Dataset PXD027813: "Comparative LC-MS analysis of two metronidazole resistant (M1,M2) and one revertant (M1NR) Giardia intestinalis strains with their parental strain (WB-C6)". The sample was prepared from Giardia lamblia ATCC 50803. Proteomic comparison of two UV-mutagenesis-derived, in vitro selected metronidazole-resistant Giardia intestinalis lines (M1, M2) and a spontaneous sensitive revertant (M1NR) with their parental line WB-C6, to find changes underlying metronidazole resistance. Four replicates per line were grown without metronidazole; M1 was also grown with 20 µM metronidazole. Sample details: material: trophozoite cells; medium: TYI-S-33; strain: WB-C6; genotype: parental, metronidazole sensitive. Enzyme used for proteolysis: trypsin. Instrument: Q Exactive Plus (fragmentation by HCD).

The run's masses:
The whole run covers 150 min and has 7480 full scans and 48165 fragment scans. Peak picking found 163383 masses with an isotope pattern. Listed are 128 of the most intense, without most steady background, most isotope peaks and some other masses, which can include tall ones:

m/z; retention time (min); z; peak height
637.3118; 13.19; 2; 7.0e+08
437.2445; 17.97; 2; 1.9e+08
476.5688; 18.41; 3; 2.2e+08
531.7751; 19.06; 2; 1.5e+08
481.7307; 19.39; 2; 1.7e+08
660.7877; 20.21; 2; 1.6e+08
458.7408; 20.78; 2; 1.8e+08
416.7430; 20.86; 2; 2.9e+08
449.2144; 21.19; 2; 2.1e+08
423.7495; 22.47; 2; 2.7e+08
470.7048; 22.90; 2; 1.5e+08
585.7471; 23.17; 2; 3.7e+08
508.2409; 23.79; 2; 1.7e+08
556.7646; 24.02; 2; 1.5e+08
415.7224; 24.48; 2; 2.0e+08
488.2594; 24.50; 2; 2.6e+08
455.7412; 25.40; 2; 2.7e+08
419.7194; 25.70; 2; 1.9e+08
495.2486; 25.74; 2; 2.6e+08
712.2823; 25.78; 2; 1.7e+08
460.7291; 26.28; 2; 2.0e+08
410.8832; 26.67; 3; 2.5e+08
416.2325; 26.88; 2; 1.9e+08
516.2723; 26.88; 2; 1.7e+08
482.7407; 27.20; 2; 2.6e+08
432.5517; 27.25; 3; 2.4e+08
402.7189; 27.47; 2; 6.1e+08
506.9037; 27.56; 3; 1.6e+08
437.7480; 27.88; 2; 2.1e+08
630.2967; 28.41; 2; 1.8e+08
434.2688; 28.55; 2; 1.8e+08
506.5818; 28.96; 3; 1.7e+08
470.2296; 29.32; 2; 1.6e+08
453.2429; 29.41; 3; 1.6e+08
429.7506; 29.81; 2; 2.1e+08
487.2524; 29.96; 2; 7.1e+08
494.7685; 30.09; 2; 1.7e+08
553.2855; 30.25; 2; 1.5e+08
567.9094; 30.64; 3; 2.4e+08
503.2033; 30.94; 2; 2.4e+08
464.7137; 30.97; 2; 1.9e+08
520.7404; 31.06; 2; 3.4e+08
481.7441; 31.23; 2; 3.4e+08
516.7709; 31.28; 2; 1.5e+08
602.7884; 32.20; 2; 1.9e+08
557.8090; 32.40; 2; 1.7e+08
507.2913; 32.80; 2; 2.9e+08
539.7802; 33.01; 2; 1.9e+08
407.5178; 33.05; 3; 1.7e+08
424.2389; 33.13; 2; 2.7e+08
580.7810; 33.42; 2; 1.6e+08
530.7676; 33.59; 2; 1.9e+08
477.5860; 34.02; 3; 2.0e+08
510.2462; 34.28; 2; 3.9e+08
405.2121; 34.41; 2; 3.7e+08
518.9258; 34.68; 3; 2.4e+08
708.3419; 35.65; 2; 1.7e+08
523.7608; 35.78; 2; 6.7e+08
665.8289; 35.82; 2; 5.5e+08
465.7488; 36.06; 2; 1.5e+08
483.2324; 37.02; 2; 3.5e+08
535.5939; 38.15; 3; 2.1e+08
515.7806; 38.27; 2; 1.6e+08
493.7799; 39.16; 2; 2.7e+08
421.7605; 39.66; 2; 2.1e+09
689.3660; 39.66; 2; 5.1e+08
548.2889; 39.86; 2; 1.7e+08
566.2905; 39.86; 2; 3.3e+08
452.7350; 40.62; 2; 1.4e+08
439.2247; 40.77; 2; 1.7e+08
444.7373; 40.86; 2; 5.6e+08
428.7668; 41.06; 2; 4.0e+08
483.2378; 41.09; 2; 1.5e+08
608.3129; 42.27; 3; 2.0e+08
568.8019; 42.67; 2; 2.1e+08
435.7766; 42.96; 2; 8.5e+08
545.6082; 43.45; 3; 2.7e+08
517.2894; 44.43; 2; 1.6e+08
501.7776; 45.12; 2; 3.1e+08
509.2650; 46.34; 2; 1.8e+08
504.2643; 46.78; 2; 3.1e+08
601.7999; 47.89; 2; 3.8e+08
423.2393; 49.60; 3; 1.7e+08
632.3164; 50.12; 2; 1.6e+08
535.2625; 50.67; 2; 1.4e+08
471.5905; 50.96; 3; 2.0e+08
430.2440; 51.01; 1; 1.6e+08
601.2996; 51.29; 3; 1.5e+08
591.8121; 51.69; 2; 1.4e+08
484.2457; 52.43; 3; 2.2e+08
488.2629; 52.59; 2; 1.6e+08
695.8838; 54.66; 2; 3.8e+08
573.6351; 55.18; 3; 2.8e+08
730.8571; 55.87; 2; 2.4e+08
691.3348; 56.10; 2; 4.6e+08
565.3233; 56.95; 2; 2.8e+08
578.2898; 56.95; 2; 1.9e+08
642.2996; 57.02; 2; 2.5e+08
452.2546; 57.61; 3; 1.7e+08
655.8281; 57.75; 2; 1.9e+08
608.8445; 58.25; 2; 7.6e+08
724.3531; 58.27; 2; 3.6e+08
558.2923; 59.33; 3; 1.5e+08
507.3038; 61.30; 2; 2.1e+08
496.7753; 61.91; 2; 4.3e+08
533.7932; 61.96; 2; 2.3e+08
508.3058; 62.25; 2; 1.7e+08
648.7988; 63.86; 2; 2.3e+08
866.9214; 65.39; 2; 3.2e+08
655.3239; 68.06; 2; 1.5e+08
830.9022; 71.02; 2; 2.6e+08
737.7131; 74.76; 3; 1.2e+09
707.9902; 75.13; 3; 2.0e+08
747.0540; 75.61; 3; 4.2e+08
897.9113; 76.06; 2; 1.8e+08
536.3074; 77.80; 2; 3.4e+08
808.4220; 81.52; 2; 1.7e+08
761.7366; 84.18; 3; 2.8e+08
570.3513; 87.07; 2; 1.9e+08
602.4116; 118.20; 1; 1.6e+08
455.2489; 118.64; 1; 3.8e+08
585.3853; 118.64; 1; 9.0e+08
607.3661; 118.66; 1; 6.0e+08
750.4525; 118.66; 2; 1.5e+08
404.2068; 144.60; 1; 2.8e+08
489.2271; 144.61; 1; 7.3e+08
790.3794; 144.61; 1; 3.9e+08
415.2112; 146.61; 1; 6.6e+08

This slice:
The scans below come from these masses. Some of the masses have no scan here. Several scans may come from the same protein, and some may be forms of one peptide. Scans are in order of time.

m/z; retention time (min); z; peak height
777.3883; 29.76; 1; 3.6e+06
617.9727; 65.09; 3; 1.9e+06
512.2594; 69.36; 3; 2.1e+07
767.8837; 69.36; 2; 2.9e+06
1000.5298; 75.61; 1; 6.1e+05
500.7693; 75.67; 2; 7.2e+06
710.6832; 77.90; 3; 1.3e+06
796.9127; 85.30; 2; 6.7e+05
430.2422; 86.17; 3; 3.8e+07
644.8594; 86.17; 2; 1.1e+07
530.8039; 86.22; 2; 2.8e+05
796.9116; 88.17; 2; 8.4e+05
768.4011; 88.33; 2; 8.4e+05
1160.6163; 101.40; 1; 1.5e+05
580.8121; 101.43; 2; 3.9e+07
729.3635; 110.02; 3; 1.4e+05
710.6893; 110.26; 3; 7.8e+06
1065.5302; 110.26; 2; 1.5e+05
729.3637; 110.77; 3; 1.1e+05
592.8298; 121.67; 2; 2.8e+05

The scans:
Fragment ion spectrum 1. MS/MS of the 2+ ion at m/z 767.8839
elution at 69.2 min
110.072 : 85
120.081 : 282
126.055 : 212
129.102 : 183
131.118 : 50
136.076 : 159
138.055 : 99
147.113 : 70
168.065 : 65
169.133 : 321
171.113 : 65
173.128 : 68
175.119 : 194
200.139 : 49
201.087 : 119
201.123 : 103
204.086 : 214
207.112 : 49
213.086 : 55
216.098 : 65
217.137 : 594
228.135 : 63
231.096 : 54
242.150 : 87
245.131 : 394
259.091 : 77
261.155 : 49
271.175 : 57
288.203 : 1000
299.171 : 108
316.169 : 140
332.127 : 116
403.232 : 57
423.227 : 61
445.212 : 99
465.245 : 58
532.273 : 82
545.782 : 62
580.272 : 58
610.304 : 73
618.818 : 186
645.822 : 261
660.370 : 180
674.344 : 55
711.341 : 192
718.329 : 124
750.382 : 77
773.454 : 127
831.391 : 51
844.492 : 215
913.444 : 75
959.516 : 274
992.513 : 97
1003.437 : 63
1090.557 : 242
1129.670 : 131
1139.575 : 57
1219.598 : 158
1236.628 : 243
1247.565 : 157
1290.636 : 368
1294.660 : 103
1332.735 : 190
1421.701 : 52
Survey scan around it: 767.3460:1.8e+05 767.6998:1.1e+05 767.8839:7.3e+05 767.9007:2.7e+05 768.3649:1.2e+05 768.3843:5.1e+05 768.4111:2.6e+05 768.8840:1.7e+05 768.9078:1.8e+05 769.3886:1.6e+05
Peptide call: IMAEMDALKEDLR - 0.99
Peak identities:
- 175.119: y1
- 201.087: int AE
- 217.137: a2
- 245.131: b2
- 271.175: y2-17
- 288.203: y2
- 316.169: b3
- 332.127: int MAE
- 403.232: y3
- 445.212: b4
- 532.273: y4
- 545.782: y9(2+)
- 610.304: y10(2+)
- 645.822: y11(2+)
- 660.370: y5
- 711.341: y12(2+)
- 773.454: y6
- 844.492: y7
- 959.516: y8
- 1090.557: y9
- 1219.598: y10
- 1247.565: b11
- 1290.636: y11

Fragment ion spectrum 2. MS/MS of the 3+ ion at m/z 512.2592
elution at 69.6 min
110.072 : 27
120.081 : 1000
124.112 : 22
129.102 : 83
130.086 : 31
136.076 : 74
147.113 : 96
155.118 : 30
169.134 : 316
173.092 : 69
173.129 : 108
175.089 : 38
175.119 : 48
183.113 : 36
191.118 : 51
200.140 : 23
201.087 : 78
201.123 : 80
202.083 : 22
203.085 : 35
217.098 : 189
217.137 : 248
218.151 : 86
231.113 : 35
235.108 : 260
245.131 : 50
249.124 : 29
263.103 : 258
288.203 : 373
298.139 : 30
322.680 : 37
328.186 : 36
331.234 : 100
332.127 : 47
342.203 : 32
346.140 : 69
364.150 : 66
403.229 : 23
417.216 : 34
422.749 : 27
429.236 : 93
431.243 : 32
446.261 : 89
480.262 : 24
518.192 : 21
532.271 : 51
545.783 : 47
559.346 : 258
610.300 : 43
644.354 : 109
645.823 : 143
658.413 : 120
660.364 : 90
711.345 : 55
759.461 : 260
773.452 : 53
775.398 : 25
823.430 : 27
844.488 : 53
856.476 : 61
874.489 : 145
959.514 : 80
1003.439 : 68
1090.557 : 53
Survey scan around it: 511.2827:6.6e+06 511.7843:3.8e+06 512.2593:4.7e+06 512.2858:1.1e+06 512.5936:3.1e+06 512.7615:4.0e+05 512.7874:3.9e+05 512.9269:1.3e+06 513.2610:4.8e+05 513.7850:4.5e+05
The same neutral mass as scan 1, in a different charge state and at about the same time. Shared peaks include scan 1's y6, y7, y8, y9, y9(2+), y10(2+), y11(2+) and y12(2+).
Peptide call: IMAEMDALKEDLR - 0.99
Peak identities:
- 175.119: y1
- 217.137: a2
- 245.131: b2
- 288.203: y2
- 332.127: int MAE
- 403.229: y3
- 422.749: y7(2+)
- 480.262: y8(2+)
- 532.271: y4
- 545.783: y9(2+)
- 610.300: y10(2+)
- 645.823: y11(2+)
- 660.364: y5
- 711.345: y12(2+)
- 773.452: y6
- 844.488: y7
- 959.514: y8
- 1090.557: y9
Probable co-eluting peptide: FDTVLDIAK/2 at m/z 511.28, with y1 147.113, y2 218.151, b2 263.103, y3 331.234, b3 364.150, y4 446.261, y5 559.346, y6 658.413, y7 759.461, y8 874.489

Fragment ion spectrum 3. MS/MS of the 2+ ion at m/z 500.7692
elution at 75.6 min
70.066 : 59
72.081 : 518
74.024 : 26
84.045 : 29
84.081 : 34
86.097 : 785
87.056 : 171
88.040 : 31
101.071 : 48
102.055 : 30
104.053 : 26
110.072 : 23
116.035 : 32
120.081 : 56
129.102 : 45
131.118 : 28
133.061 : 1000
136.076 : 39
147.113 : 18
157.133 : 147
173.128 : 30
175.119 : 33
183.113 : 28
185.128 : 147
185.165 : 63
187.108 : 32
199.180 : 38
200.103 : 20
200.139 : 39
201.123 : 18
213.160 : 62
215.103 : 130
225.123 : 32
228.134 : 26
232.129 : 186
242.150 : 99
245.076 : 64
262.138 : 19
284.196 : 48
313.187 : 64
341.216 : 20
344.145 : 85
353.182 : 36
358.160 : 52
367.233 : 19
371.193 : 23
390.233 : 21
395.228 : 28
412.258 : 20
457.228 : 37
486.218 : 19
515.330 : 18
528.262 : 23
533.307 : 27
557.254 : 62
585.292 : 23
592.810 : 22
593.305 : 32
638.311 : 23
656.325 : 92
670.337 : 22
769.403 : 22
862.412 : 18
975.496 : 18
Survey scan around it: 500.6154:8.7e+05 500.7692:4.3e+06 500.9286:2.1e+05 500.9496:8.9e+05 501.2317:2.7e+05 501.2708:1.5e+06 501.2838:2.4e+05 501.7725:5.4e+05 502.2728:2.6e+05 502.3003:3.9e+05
Peptide call: VDELQALVN - 0.99
Peak identities:
- 72.081: imm V
- 84.045: imm E-18
- 86.097: imm L/I
- 87.056: imm N
- 88.040: imm D
- 101.071: imm Q
- 102.055: imm E
- 116.035: y1-17
- 133.061: y1
- 157.133: int AL-28
- 185.128: int AL
- 185.165: int LV-28
- 187.108: a2
- 200.103: int QA
- 213.160: int LV
- 215.103: b2
- 232.129: y2
- 242.150: int LQ
- 245.076: int DE
- 284.196: int ALV
- 313.187: int LQA
- 344.145: b3
- 353.182: int ELQ-18
- 358.160: int DEL
- 371.193: int ELQ
- 412.258: int QALV
- 457.228: b4
- 486.218: int DELQ
- 585.292: b5
- 638.311: b6-18
- 656.325: b6
- 769.403: b7

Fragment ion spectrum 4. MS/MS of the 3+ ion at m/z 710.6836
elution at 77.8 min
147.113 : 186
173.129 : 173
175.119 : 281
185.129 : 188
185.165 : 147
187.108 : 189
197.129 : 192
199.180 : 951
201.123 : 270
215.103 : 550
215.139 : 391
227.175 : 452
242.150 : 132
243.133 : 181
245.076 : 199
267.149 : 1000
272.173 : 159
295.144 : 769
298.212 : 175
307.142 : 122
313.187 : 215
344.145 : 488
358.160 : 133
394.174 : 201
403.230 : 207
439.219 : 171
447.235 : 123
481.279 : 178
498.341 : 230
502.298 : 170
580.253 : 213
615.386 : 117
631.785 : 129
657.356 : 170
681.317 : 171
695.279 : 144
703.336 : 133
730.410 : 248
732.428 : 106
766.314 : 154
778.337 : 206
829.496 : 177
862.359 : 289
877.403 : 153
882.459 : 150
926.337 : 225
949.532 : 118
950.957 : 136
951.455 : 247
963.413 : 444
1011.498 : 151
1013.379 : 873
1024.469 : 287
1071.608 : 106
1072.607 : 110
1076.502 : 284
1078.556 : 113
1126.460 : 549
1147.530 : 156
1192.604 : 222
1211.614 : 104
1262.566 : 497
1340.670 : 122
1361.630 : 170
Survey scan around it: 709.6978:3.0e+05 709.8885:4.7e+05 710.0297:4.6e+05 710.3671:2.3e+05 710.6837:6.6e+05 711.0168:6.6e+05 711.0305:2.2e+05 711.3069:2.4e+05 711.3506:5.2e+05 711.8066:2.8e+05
Relative to scan 3, this peptide measures about 1129.51 Da heavier. Shared peaks include that scan's b2 and b3. Moved by the same mass: scan 3's y1 to 1262.566 (y11 here), y2 to 1361.630 (y12 here).
Peptide call: VDELQALVN(deam)ALTGENDHYK - 0.99
Peak identities:
- 147.113: y1
- 187.108: a2
- 215.103: b2
- 313.187: int LQA
- 344.145: b3
- 358.160: int DEL
- 394.174: y6-18(2+)
- 439.219: b4-18
- 447.235: y3
- 631.785: y11(2+)
- 681.317: y12(2+)
- 862.359: y7
- 963.413: y8
- 1076.502: y9
- 1147.530: y10
- 1262.566: y11
- 1361.630: y12

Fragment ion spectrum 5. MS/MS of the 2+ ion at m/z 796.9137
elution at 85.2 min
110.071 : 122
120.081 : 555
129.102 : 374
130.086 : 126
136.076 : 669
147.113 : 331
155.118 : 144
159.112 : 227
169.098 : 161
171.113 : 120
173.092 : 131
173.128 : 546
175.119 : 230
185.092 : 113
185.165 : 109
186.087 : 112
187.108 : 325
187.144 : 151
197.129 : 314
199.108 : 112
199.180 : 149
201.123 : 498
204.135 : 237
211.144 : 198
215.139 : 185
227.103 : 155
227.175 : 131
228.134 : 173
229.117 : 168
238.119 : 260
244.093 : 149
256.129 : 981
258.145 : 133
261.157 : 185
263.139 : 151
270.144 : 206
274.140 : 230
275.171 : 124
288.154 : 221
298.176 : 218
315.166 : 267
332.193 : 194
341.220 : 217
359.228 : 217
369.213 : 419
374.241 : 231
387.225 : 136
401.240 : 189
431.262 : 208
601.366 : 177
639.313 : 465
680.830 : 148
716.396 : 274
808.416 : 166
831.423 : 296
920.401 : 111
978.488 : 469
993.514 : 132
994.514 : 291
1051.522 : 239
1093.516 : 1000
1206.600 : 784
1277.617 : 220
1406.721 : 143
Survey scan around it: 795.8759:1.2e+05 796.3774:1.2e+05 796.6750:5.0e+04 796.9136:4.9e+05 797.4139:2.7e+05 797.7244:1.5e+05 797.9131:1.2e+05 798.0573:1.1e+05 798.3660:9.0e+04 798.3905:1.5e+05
Peptide call: no confident match

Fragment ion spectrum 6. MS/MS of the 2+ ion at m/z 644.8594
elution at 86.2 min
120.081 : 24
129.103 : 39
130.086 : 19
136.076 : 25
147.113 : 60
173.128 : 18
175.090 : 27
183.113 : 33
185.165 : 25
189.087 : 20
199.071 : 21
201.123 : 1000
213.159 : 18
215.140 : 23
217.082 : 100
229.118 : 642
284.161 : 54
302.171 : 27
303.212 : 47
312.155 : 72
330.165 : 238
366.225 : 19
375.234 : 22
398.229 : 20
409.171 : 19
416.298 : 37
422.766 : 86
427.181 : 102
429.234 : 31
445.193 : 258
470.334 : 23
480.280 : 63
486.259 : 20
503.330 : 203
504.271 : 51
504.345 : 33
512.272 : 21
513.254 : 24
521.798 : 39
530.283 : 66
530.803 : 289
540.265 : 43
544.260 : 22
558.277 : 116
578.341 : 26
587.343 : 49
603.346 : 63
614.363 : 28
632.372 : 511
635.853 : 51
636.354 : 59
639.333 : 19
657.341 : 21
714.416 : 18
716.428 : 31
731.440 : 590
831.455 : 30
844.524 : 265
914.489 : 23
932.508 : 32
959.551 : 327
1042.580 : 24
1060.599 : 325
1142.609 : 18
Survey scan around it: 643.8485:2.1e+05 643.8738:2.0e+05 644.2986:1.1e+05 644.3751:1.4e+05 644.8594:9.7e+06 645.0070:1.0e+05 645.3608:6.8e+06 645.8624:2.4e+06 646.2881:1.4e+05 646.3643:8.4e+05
Peptide call: DLTDLVESLRK - 0.99
Peak identities:
- 129.103: y1-18
- 130.086: y1-17
- 147.113: y1
- 185.165: int LV-28
- 189.087: int TD-28
- 199.071: int TD-18
- 201.123: a2
- 213.159: int LV
- 215.140: int LT
- 217.082: int TD
- 229.118: b2
- 302.171: a3
- 303.212: y2
- 312.155: b3-18
- 330.165: b3
- 366.225: y6(2+)
- 416.298: y3
- 422.766: y7(2+)
- 427.181: b4-18
- 429.234: int TDLV
- 445.193: b4
- 480.280: y8(2+)
- 503.330: y4
- 521.798: y9-18(2+)
- 530.283: a5
- 530.803: y9(2+)
- 540.265: b5-18
- 558.277: b5
- 578.341: y10-18(2+)
- 587.343: y10(2+)
- 614.363: y5-18
- 632.372: y5
- 635.853: parent-18(2+)
- 636.354: parent-18(2+) isotope
- 639.333: b6-18
- 657.341: b6
- 714.416: y6-17
- 731.440: y6
- 844.524: y7
- 959.551: y8
- 1042.580: y9-18
- 1060.599: y9
- 1142.609: b10

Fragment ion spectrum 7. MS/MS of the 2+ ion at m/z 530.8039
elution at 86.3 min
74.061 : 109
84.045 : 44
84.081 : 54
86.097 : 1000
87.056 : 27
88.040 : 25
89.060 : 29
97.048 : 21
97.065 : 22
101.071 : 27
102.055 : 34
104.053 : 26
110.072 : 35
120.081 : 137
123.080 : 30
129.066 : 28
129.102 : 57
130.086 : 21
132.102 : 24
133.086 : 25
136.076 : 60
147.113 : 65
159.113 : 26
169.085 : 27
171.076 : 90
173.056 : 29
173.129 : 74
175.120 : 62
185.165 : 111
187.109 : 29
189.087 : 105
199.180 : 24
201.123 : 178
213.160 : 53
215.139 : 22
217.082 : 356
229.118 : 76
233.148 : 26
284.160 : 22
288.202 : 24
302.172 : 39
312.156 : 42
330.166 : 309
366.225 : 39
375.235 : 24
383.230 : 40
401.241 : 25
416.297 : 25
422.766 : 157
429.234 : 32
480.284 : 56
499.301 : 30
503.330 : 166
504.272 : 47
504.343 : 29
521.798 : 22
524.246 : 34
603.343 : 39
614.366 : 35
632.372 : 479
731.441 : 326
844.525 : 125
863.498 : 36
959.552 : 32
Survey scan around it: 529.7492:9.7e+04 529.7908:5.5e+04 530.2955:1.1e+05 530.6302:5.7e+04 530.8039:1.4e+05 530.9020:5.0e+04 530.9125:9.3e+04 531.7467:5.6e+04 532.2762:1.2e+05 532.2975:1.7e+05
Against scan 6, this peptide measures about 228.11 Da lighter. Recurring here: that scan's y4, y5, y6, y6(2+), y7, y7(2+), y8 and y8(2+). Moved by the same mass: scan 6's b4 to 217.082 (b2 here), b5 to 330.166 (b3 here), b6 to 429.234 (b4 here).
Peptide call: TDLVESLRK - 0.99
Peak identities:
- 74.061: a1
- 84.045: imm E-18
- 84.081: imm K-17
- 86.097: imm L/I
- 88.040: imm D
- 102.055: imm E
- 129.102: y1-18
- 130.086: y1-17
- 147.113: y1
- 173.129: int SL-28
- 185.165: int LV-28
- 189.087: a2
- 201.123: int SL
- 213.160: int LV
- 217.082: b2
- 229.118: int DL
- 302.172: a3
- 312.156: b3-18
- 330.166: b3
- 366.225: y6(2+)
- 401.241: a4
- 416.297: y3
- 422.766: y7(2+)
- 429.234: b4
- 480.284: y8(2+)
- 503.330: y4
- 521.798: parent-18(2+)
- 614.366: y5-18
- 632.372: y5
- 731.441: y6
- 844.525: y7
- 959.552: y8

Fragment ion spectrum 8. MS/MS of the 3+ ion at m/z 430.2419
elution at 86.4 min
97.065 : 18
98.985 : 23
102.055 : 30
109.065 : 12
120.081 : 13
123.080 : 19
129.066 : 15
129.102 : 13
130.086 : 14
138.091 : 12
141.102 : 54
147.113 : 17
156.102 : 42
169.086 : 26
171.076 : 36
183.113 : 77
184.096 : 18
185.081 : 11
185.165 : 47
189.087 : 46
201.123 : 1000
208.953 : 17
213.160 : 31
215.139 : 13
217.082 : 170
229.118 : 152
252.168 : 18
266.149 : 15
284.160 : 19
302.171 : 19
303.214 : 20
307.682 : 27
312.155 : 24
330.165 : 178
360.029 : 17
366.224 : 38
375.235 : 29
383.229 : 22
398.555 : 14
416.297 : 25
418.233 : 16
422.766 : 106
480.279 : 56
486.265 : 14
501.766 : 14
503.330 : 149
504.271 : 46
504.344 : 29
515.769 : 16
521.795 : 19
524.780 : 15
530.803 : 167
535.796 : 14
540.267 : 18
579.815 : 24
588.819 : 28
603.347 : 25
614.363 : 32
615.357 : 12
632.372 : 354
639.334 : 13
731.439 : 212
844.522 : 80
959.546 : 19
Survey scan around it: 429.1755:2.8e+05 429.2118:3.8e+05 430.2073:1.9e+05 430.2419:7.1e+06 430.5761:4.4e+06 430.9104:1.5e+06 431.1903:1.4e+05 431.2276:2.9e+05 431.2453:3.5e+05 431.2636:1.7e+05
Same neutral mass as scan 6, at another charge and at about the same time. The peaks in common include scan 6's y5, y6, y6(2+), y7, y7(2+), y8, y8(2+) and y9(2+).
Peptide call: DLTDLVESLRK - 0.99
Peak identities:
- 102.055: imm E
- 129.102: y1-18
- 130.086: y1-17
- 147.113: y1
- 185.165: int LV-28
- 189.087: int TD-28
- 201.123: a2
- 213.160: int LV
- 215.139: int LT
- 217.082: int TD
- 229.118: b2
- 252.168: y4(2+)
- 302.171: a3
- 303.214: y2
- 307.682: y5-18(2+)
- 312.155: b3-18
- 330.165: b3
- 366.224: y6(2+)
- 416.297: y3
- 422.766: y7(2+)
- 480.279: y8(2+)
- 486.265: int ESLR
- 503.330: y4
- 521.795: y9-18(2+)
- 530.803: y9(2+)
- 540.267: b5-18
- 614.363: y5-18
- 632.372: y5
- 639.334: b6-18
- 731.439: y6
- 844.522: y7
- 959.546: y8

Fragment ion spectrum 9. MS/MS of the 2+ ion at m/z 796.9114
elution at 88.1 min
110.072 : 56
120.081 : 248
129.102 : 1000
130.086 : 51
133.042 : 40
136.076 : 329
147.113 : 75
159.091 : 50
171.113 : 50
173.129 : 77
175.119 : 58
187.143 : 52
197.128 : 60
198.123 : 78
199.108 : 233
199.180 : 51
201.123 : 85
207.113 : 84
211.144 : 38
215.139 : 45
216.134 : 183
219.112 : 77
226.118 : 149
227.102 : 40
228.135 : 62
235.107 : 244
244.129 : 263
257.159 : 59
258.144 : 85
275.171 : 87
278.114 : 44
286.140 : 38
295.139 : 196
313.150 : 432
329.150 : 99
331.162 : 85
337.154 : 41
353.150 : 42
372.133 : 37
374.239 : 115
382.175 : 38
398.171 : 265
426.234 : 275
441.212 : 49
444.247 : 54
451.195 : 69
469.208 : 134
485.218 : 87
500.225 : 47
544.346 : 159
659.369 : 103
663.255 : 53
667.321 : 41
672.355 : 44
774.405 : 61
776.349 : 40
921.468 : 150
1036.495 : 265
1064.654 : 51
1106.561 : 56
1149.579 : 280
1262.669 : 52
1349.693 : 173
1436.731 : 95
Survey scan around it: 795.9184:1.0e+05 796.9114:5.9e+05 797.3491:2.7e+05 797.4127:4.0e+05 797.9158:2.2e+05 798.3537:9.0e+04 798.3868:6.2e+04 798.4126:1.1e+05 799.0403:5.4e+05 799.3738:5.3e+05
Peptide call: (cam)-VSSILDFDDGLVQK - 0.85; anything else - 0.15
Peak identities:
- 120.081: imm F
- 129.102: a1
- 130.086: y1-17
- 147.113: y1
- 171.113: int GL
- 173.129: int SI-28
- 201.123: int SI
- 216.134: a2
- 226.118: b2-18
- 228.135: int VQ
- 244.129: b2
- 257.159: y2-18
- 258.144: y2-17
- 275.171: y2
- 286.140: int DGL
- 313.150: b3-18
- 331.162: b3
- 374.239: y3
- 426.234: b4-18
- 444.247: b4
- 544.346: y5
- 659.369: y6
- 672.355: b6
- 774.405: y7
- 921.468: y8
- 1036.495: y9
- 1149.579: y10
- 1262.669: y11
- 1349.693: y12
- 1436.731: y13

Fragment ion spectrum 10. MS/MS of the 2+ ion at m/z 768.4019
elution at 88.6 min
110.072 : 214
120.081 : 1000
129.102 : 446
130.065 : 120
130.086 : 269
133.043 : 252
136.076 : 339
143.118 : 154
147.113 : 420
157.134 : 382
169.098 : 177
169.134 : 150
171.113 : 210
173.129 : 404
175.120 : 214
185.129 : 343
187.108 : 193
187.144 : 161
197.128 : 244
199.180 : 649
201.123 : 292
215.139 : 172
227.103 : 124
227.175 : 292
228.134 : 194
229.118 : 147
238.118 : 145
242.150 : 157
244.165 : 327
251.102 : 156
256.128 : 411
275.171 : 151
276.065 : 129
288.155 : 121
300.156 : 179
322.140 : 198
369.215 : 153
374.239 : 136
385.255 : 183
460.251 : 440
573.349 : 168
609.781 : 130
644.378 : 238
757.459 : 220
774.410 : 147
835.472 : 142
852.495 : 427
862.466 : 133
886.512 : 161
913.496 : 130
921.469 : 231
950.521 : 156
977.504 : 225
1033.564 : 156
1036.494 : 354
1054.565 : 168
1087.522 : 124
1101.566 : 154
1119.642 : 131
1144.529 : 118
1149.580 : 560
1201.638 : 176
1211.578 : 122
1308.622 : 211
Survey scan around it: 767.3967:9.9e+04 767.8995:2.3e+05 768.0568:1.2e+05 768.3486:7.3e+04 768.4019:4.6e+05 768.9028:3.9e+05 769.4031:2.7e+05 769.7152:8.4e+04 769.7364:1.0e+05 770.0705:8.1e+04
Against scan 9, this peptide measures about 57.02 Da lighter. Shared peaks include scan 9's y1, y2, y3, y8, y9 and y10. Moved by the same mass: scan 9's b2 to 187.108.
Peptide call: VSSILDFDDGLVQK - 0.99
Peak identities:
- 120.081: imm F
- 129.102: y1-18
- 130.086: y1-17
- 147.113: y1
- 169.098: b2-18
- 187.108: b2
- 256.128: b3-18
- 275.171: y2
- 288.155: int SSI
- 369.215: b4-18
- 374.239: y3
- 921.469: y8
- 1036.494: y9
- 1149.580: y10

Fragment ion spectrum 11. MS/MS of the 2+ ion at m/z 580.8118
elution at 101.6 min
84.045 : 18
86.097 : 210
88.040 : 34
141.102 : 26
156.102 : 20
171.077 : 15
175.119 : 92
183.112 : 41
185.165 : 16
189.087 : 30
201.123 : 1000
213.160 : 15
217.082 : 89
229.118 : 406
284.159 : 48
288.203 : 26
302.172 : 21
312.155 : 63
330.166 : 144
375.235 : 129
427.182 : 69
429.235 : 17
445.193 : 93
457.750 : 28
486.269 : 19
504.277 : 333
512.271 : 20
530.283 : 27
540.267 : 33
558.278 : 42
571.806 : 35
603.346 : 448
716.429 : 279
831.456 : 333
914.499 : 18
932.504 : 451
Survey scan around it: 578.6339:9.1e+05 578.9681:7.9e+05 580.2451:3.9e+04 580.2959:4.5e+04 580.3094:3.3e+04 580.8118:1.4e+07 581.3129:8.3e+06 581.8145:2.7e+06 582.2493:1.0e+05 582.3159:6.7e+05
Against scan 8, the neutral mass is about 128.09 Da lighter. Recurring here: that scan's b2 and b3. Shifted by that mass: scan 8's y2 to 175.119 (y1 here), y3 to 288.203 (y2 here), y4 to 375.235 (y3 here), y5 to 504.277 (y4 here), y6 to 603.346 (y5 here).
Peptide call: DLTDLVESLR - 0.99
Peak identities:
- 84.045: imm E-18
- 86.097: imm L/I
- 88.040: a1
- 175.119: y1
- 185.165: int LV-28
- 189.087: int TD-28
- 201.123: a2
- 213.160: int LV
- 217.082: int TD
- 229.118: b2
- 288.203: y2
- 312.155: b3-18
- 330.166: b3
- 375.235: y3
- 427.182: b4-18
- 429.235: int TDLV
- 445.193: b4
- 457.750: y8-18(2+)
- 486.269: y4-18
- 504.277: y4
- 530.283: a5
- 540.267: b5-18
- 558.278: b5
- 571.806: parent-18(2+)
- 603.346: y5
- 716.429: y6
- 831.456: y7
- 914.499: y8-18
- 932.504: y8

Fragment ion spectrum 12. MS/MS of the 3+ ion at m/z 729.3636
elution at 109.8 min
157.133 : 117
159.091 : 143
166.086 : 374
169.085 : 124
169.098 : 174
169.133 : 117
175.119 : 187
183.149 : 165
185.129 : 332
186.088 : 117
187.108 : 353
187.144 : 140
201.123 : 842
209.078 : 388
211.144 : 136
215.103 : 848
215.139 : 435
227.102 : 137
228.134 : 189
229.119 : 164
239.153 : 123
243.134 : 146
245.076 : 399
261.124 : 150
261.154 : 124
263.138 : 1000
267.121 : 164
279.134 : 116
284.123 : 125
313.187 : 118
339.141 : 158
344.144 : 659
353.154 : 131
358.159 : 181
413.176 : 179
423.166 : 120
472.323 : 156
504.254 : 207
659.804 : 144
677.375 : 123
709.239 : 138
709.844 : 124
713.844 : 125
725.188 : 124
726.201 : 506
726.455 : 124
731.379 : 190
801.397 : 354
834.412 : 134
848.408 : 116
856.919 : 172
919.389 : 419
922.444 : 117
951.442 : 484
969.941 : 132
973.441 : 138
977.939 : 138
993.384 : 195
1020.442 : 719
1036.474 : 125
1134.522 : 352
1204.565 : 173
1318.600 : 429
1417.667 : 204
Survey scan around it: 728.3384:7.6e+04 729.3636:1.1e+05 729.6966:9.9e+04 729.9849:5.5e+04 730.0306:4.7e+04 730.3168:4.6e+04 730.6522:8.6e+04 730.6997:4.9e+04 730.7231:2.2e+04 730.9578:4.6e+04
Relative to scan 4, this peptide measures about 56.04 Da heavier. Shared peaks include that scan's b2 and b3. Moved by the same mass, divided by the ion's charge: that scan's y11 to 1318.600, y11(2+) to 659.804, y12 to 1417.667.
Peptide call: VDELQALVNALTGENDH(cam)YK - 0.70; anything else - 0.30
Peak identities:
- 187.108: a2
- 215.103: b2
- 313.187: int LQA
- 344.144: b3
- 358.159: y5-18(2+)
- 504.254: y3
- 659.804: y11(2+)
- 801.397: y14(2+)
- 856.919: y15-17(2+)
- 919.389: y7
- 1020.442: y8
- 1204.565: y10
- 1318.600: y11
- 1417.667: y12

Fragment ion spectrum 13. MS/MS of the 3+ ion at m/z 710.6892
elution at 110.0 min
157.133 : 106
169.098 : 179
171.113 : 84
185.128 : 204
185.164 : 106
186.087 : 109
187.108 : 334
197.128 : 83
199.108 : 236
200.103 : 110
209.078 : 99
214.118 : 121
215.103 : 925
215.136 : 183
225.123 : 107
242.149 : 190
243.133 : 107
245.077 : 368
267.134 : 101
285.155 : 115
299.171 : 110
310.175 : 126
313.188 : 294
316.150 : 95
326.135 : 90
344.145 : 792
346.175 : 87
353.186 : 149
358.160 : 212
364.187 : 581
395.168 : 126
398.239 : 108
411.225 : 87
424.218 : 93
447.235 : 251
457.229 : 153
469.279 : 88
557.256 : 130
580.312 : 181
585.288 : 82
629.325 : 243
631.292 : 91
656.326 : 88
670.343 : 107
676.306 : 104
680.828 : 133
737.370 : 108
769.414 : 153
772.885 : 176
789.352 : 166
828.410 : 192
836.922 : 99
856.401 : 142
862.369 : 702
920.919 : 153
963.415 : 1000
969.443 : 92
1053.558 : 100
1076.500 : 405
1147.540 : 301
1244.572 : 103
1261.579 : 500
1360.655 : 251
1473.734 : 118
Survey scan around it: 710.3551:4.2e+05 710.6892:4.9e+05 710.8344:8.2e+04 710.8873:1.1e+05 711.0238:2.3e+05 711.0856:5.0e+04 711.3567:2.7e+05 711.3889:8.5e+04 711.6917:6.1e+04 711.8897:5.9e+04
Peptide call: VDELQALVNALTGENDHYK picked at isotope +1 - 0.99
Peak identities:
- 157.133: int AL-28
- 185.128: int AL
- 186.087: int NA
- 187.108: a2
- 200.103: int QA
- 214.118: int VN
- 215.103: b2
- 225.123: int EL-18
- 242.149: int LQ
- 243.133: int EL
- 245.077: int DE
- 285.155: int VNA
- 299.171: int NAL
- 310.175: y2
- 313.188: int LQA
- 316.150: a3
- 326.135: b3-18
- 344.145: b3
- 358.160: int DEL
- 398.239: int ALVN
- 447.235: y3
- 457.229: b4
- 585.288: b5
- 631.292: y11(2+)
- 656.326: b6
- 676.306: y5
- 680.828: y12(2+)
- 737.370: y13(2+)
- 769.414: b7
- 772.885: y14(2+)
- 828.410: y15-17(2+)
- 836.922: y15(2+)
- 862.369: y7
- 963.415: y8
- 1053.558: b10
- 1076.500: y9
- 1147.540: y10
- 1261.579: y11
- 1360.655: y12
- 1473.734: y13

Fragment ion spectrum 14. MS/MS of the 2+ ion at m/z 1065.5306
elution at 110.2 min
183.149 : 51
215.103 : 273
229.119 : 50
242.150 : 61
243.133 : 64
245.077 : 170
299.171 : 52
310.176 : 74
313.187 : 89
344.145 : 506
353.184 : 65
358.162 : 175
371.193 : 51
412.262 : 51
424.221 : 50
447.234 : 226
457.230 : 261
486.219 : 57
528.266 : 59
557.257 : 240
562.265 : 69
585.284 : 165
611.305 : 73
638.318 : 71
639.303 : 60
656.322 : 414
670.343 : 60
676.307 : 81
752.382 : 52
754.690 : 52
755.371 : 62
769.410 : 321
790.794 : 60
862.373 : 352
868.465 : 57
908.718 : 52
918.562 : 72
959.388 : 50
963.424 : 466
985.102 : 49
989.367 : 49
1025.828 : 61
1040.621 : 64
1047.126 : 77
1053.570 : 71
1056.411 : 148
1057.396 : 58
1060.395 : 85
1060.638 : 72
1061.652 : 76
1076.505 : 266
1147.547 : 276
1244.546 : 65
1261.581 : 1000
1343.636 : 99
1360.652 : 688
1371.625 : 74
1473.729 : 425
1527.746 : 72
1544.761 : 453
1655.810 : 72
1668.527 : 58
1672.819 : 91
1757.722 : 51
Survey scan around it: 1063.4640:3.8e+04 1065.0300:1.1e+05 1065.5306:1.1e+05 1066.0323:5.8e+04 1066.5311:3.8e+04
Peptide call: VDELQALVNALTGENDHYK picked at isotope +1 - 0.99
Peak identities:
- 215.103: b2
- 242.150: int LQ
- 243.133: int EL
- 245.077: int DE
- 299.171: int NAL
- 310.176: y2
- 313.187: int LQA
- 344.145: b3
- 353.184: int ELQ-18
- 358.162: int DEL
- 371.193: int ELQ
- 447.234: y3
- 457.230: b4
- 486.219: int DELQ
- 562.265: y4
- 585.284: b5
- 638.318: b6-18
- 639.303: b6-17
- 656.322: b6
- 676.307: y5
- 752.382: b7-17
- 769.410: b7
- 862.373: y7
- 868.465: b8
- 963.424: y8
- 1053.570: b10
- 1076.505: y9
- 1147.547: y10
- 1244.546: y11-17
- 1261.581: y11
- 1343.636: y12-17
- 1360.652: y12
- 1473.729: y13
- 1527.746: y14-17
- 1544.761: y14
- 1655.810: y15-17
- 1672.819: y15

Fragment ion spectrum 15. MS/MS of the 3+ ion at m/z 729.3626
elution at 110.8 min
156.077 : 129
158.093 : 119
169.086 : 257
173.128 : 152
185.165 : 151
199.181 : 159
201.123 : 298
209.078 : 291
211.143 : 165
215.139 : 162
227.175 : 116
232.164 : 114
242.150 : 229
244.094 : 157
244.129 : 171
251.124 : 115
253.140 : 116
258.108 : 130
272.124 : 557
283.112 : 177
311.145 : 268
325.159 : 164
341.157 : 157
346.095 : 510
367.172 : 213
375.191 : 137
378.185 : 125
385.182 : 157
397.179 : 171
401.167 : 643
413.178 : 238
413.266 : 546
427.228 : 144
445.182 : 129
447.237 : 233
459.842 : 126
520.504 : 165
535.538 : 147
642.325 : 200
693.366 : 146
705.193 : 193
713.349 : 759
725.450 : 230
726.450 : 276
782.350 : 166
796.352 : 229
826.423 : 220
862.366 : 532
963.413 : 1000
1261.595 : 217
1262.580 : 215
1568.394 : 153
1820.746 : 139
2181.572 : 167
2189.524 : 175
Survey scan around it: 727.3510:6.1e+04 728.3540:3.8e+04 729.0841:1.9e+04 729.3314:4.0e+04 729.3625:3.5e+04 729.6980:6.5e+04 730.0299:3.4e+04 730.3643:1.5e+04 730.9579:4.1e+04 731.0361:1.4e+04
Peptide call: (cam)-VDELQALVNALTGENDHYK - 0.35; anything else - 0.65
Peak identities:
- 244.129: a2
- 272.124: b2
- 401.167: b3
- 447.237: y3
- 713.349: b6
- 826.423: b7
- 862.366: y7
- 963.413: y8
- 1261.595: y11

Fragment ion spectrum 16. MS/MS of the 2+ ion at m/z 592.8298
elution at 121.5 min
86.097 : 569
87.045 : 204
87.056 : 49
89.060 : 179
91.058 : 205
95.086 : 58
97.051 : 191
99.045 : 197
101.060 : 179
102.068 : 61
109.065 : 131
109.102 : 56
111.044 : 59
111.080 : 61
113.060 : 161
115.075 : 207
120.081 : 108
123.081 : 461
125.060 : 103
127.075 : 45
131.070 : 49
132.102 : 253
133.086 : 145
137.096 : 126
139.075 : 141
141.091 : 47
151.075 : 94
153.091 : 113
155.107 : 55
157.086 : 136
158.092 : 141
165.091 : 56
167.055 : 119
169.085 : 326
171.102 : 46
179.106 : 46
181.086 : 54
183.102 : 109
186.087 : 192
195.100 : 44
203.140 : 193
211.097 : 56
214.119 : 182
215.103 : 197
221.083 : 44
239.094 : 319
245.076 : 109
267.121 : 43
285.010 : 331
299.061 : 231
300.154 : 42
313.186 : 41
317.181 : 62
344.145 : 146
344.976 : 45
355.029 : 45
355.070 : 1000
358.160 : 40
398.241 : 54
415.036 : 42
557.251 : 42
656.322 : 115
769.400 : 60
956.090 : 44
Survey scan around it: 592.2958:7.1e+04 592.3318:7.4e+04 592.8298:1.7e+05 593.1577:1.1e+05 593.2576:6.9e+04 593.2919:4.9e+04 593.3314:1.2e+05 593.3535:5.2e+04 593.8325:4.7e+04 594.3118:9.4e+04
Compared with scan 3, this peptide measures about 184.12 Da heavier. Shared peaks include scan 3's b2, b3, b6 and b7. Shifted by that mass: that scan's y1 to 317.181 (y3 here).
Peptide call: VDELQALVNAL - 0.95
Peak identities:
- 86.097: imm L/I
- 87.056: imm N
- 132.102: y1
- 203.140: y2
- 215.103: b2
- 300.154: y3-17
- 317.181: y3
- 344.145: b3
- 398.241: y4-18
- 656.322: b6
- 769.400: b7

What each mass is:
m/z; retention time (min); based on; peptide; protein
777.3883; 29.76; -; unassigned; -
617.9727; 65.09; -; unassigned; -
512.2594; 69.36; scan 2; IMAEMDALKEDLR; Axoneme-associated protein GASP-180 (A0A644EY22)
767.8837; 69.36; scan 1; IMAEMDALKEDLR; Axoneme-associated protein GASP-180 (A0A644EY22)
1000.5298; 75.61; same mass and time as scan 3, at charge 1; VDELQALVN; Axoneme-associated protein GASP-180 (A0A644EY22)
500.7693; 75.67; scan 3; VDELQALVN; Axoneme-associated protein GASP-180 (A0A644EY22)
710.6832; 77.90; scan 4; VDELQALVN(deam)ALTGENDHYK; Axoneme-associated protein GASP-180 (A0A644EY22)
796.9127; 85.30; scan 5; unassigned; -
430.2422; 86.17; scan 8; DLTDLVESLRK; Axoneme-associated protein GASP-180 (A0A644EY22)
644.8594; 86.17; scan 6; DLTDLVESLRK; Axoneme-associated protein GASP-180 (A0A644EY22)
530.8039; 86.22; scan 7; TDLVESLRK; Axoneme-associated protein GASP-180 (A0A644EY22)
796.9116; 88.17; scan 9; (cam)-VSSILDFDDGLVQK; Axoneme-associated protein GASP-180 (A0A644EY22)
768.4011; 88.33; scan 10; VSSILDFDDGLVQK; Axoneme-associated protein GASP-180 (A0A644EY22)
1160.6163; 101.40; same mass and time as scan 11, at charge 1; DLTDLVESLR; Axoneme-associated protein GASP-180 (A0A644EY22)
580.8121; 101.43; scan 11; DLTDLVESLR; Axoneme-associated protein GASP-180 (A0A644EY22)
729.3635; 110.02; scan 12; VDELQALVNALTGENDH(cam)YK (uncertain); Axoneme-associated protein GASP-180 (A0A644EY22), if the peptide is right
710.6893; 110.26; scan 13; VDELQALVNALTGENDHYK picked at isotope +1; Axoneme-associated protein GASP-180 (A0A644EY22)
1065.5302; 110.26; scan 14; VDELQALVNALTGENDHYK picked at isotope +1; Axoneme-associated protein GASP-180 (A0A644EY22)
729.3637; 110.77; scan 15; (cam)-VDELQALVNALTGENDHYK (only a guess); Axoneme-associated protein GASP-180 (A0A644EY22), if the peptide is right
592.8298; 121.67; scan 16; VDELQALVNAL; Axoneme-associated protein GASP-180 (A0A644EY22)

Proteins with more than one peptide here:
- Scans 1, 2, 3, 4, 6, 7, 8, 9, 10, 11, 13, 14 and 16: 8 peptides of Axoneme-associated protein GASP-180 (GL50803_0061565, A0A644EY22). These scans cover residues 968-1000, 1006-1018 and 1040-1050 of its 1627 residues. Scans 12 and 15 may belong here too.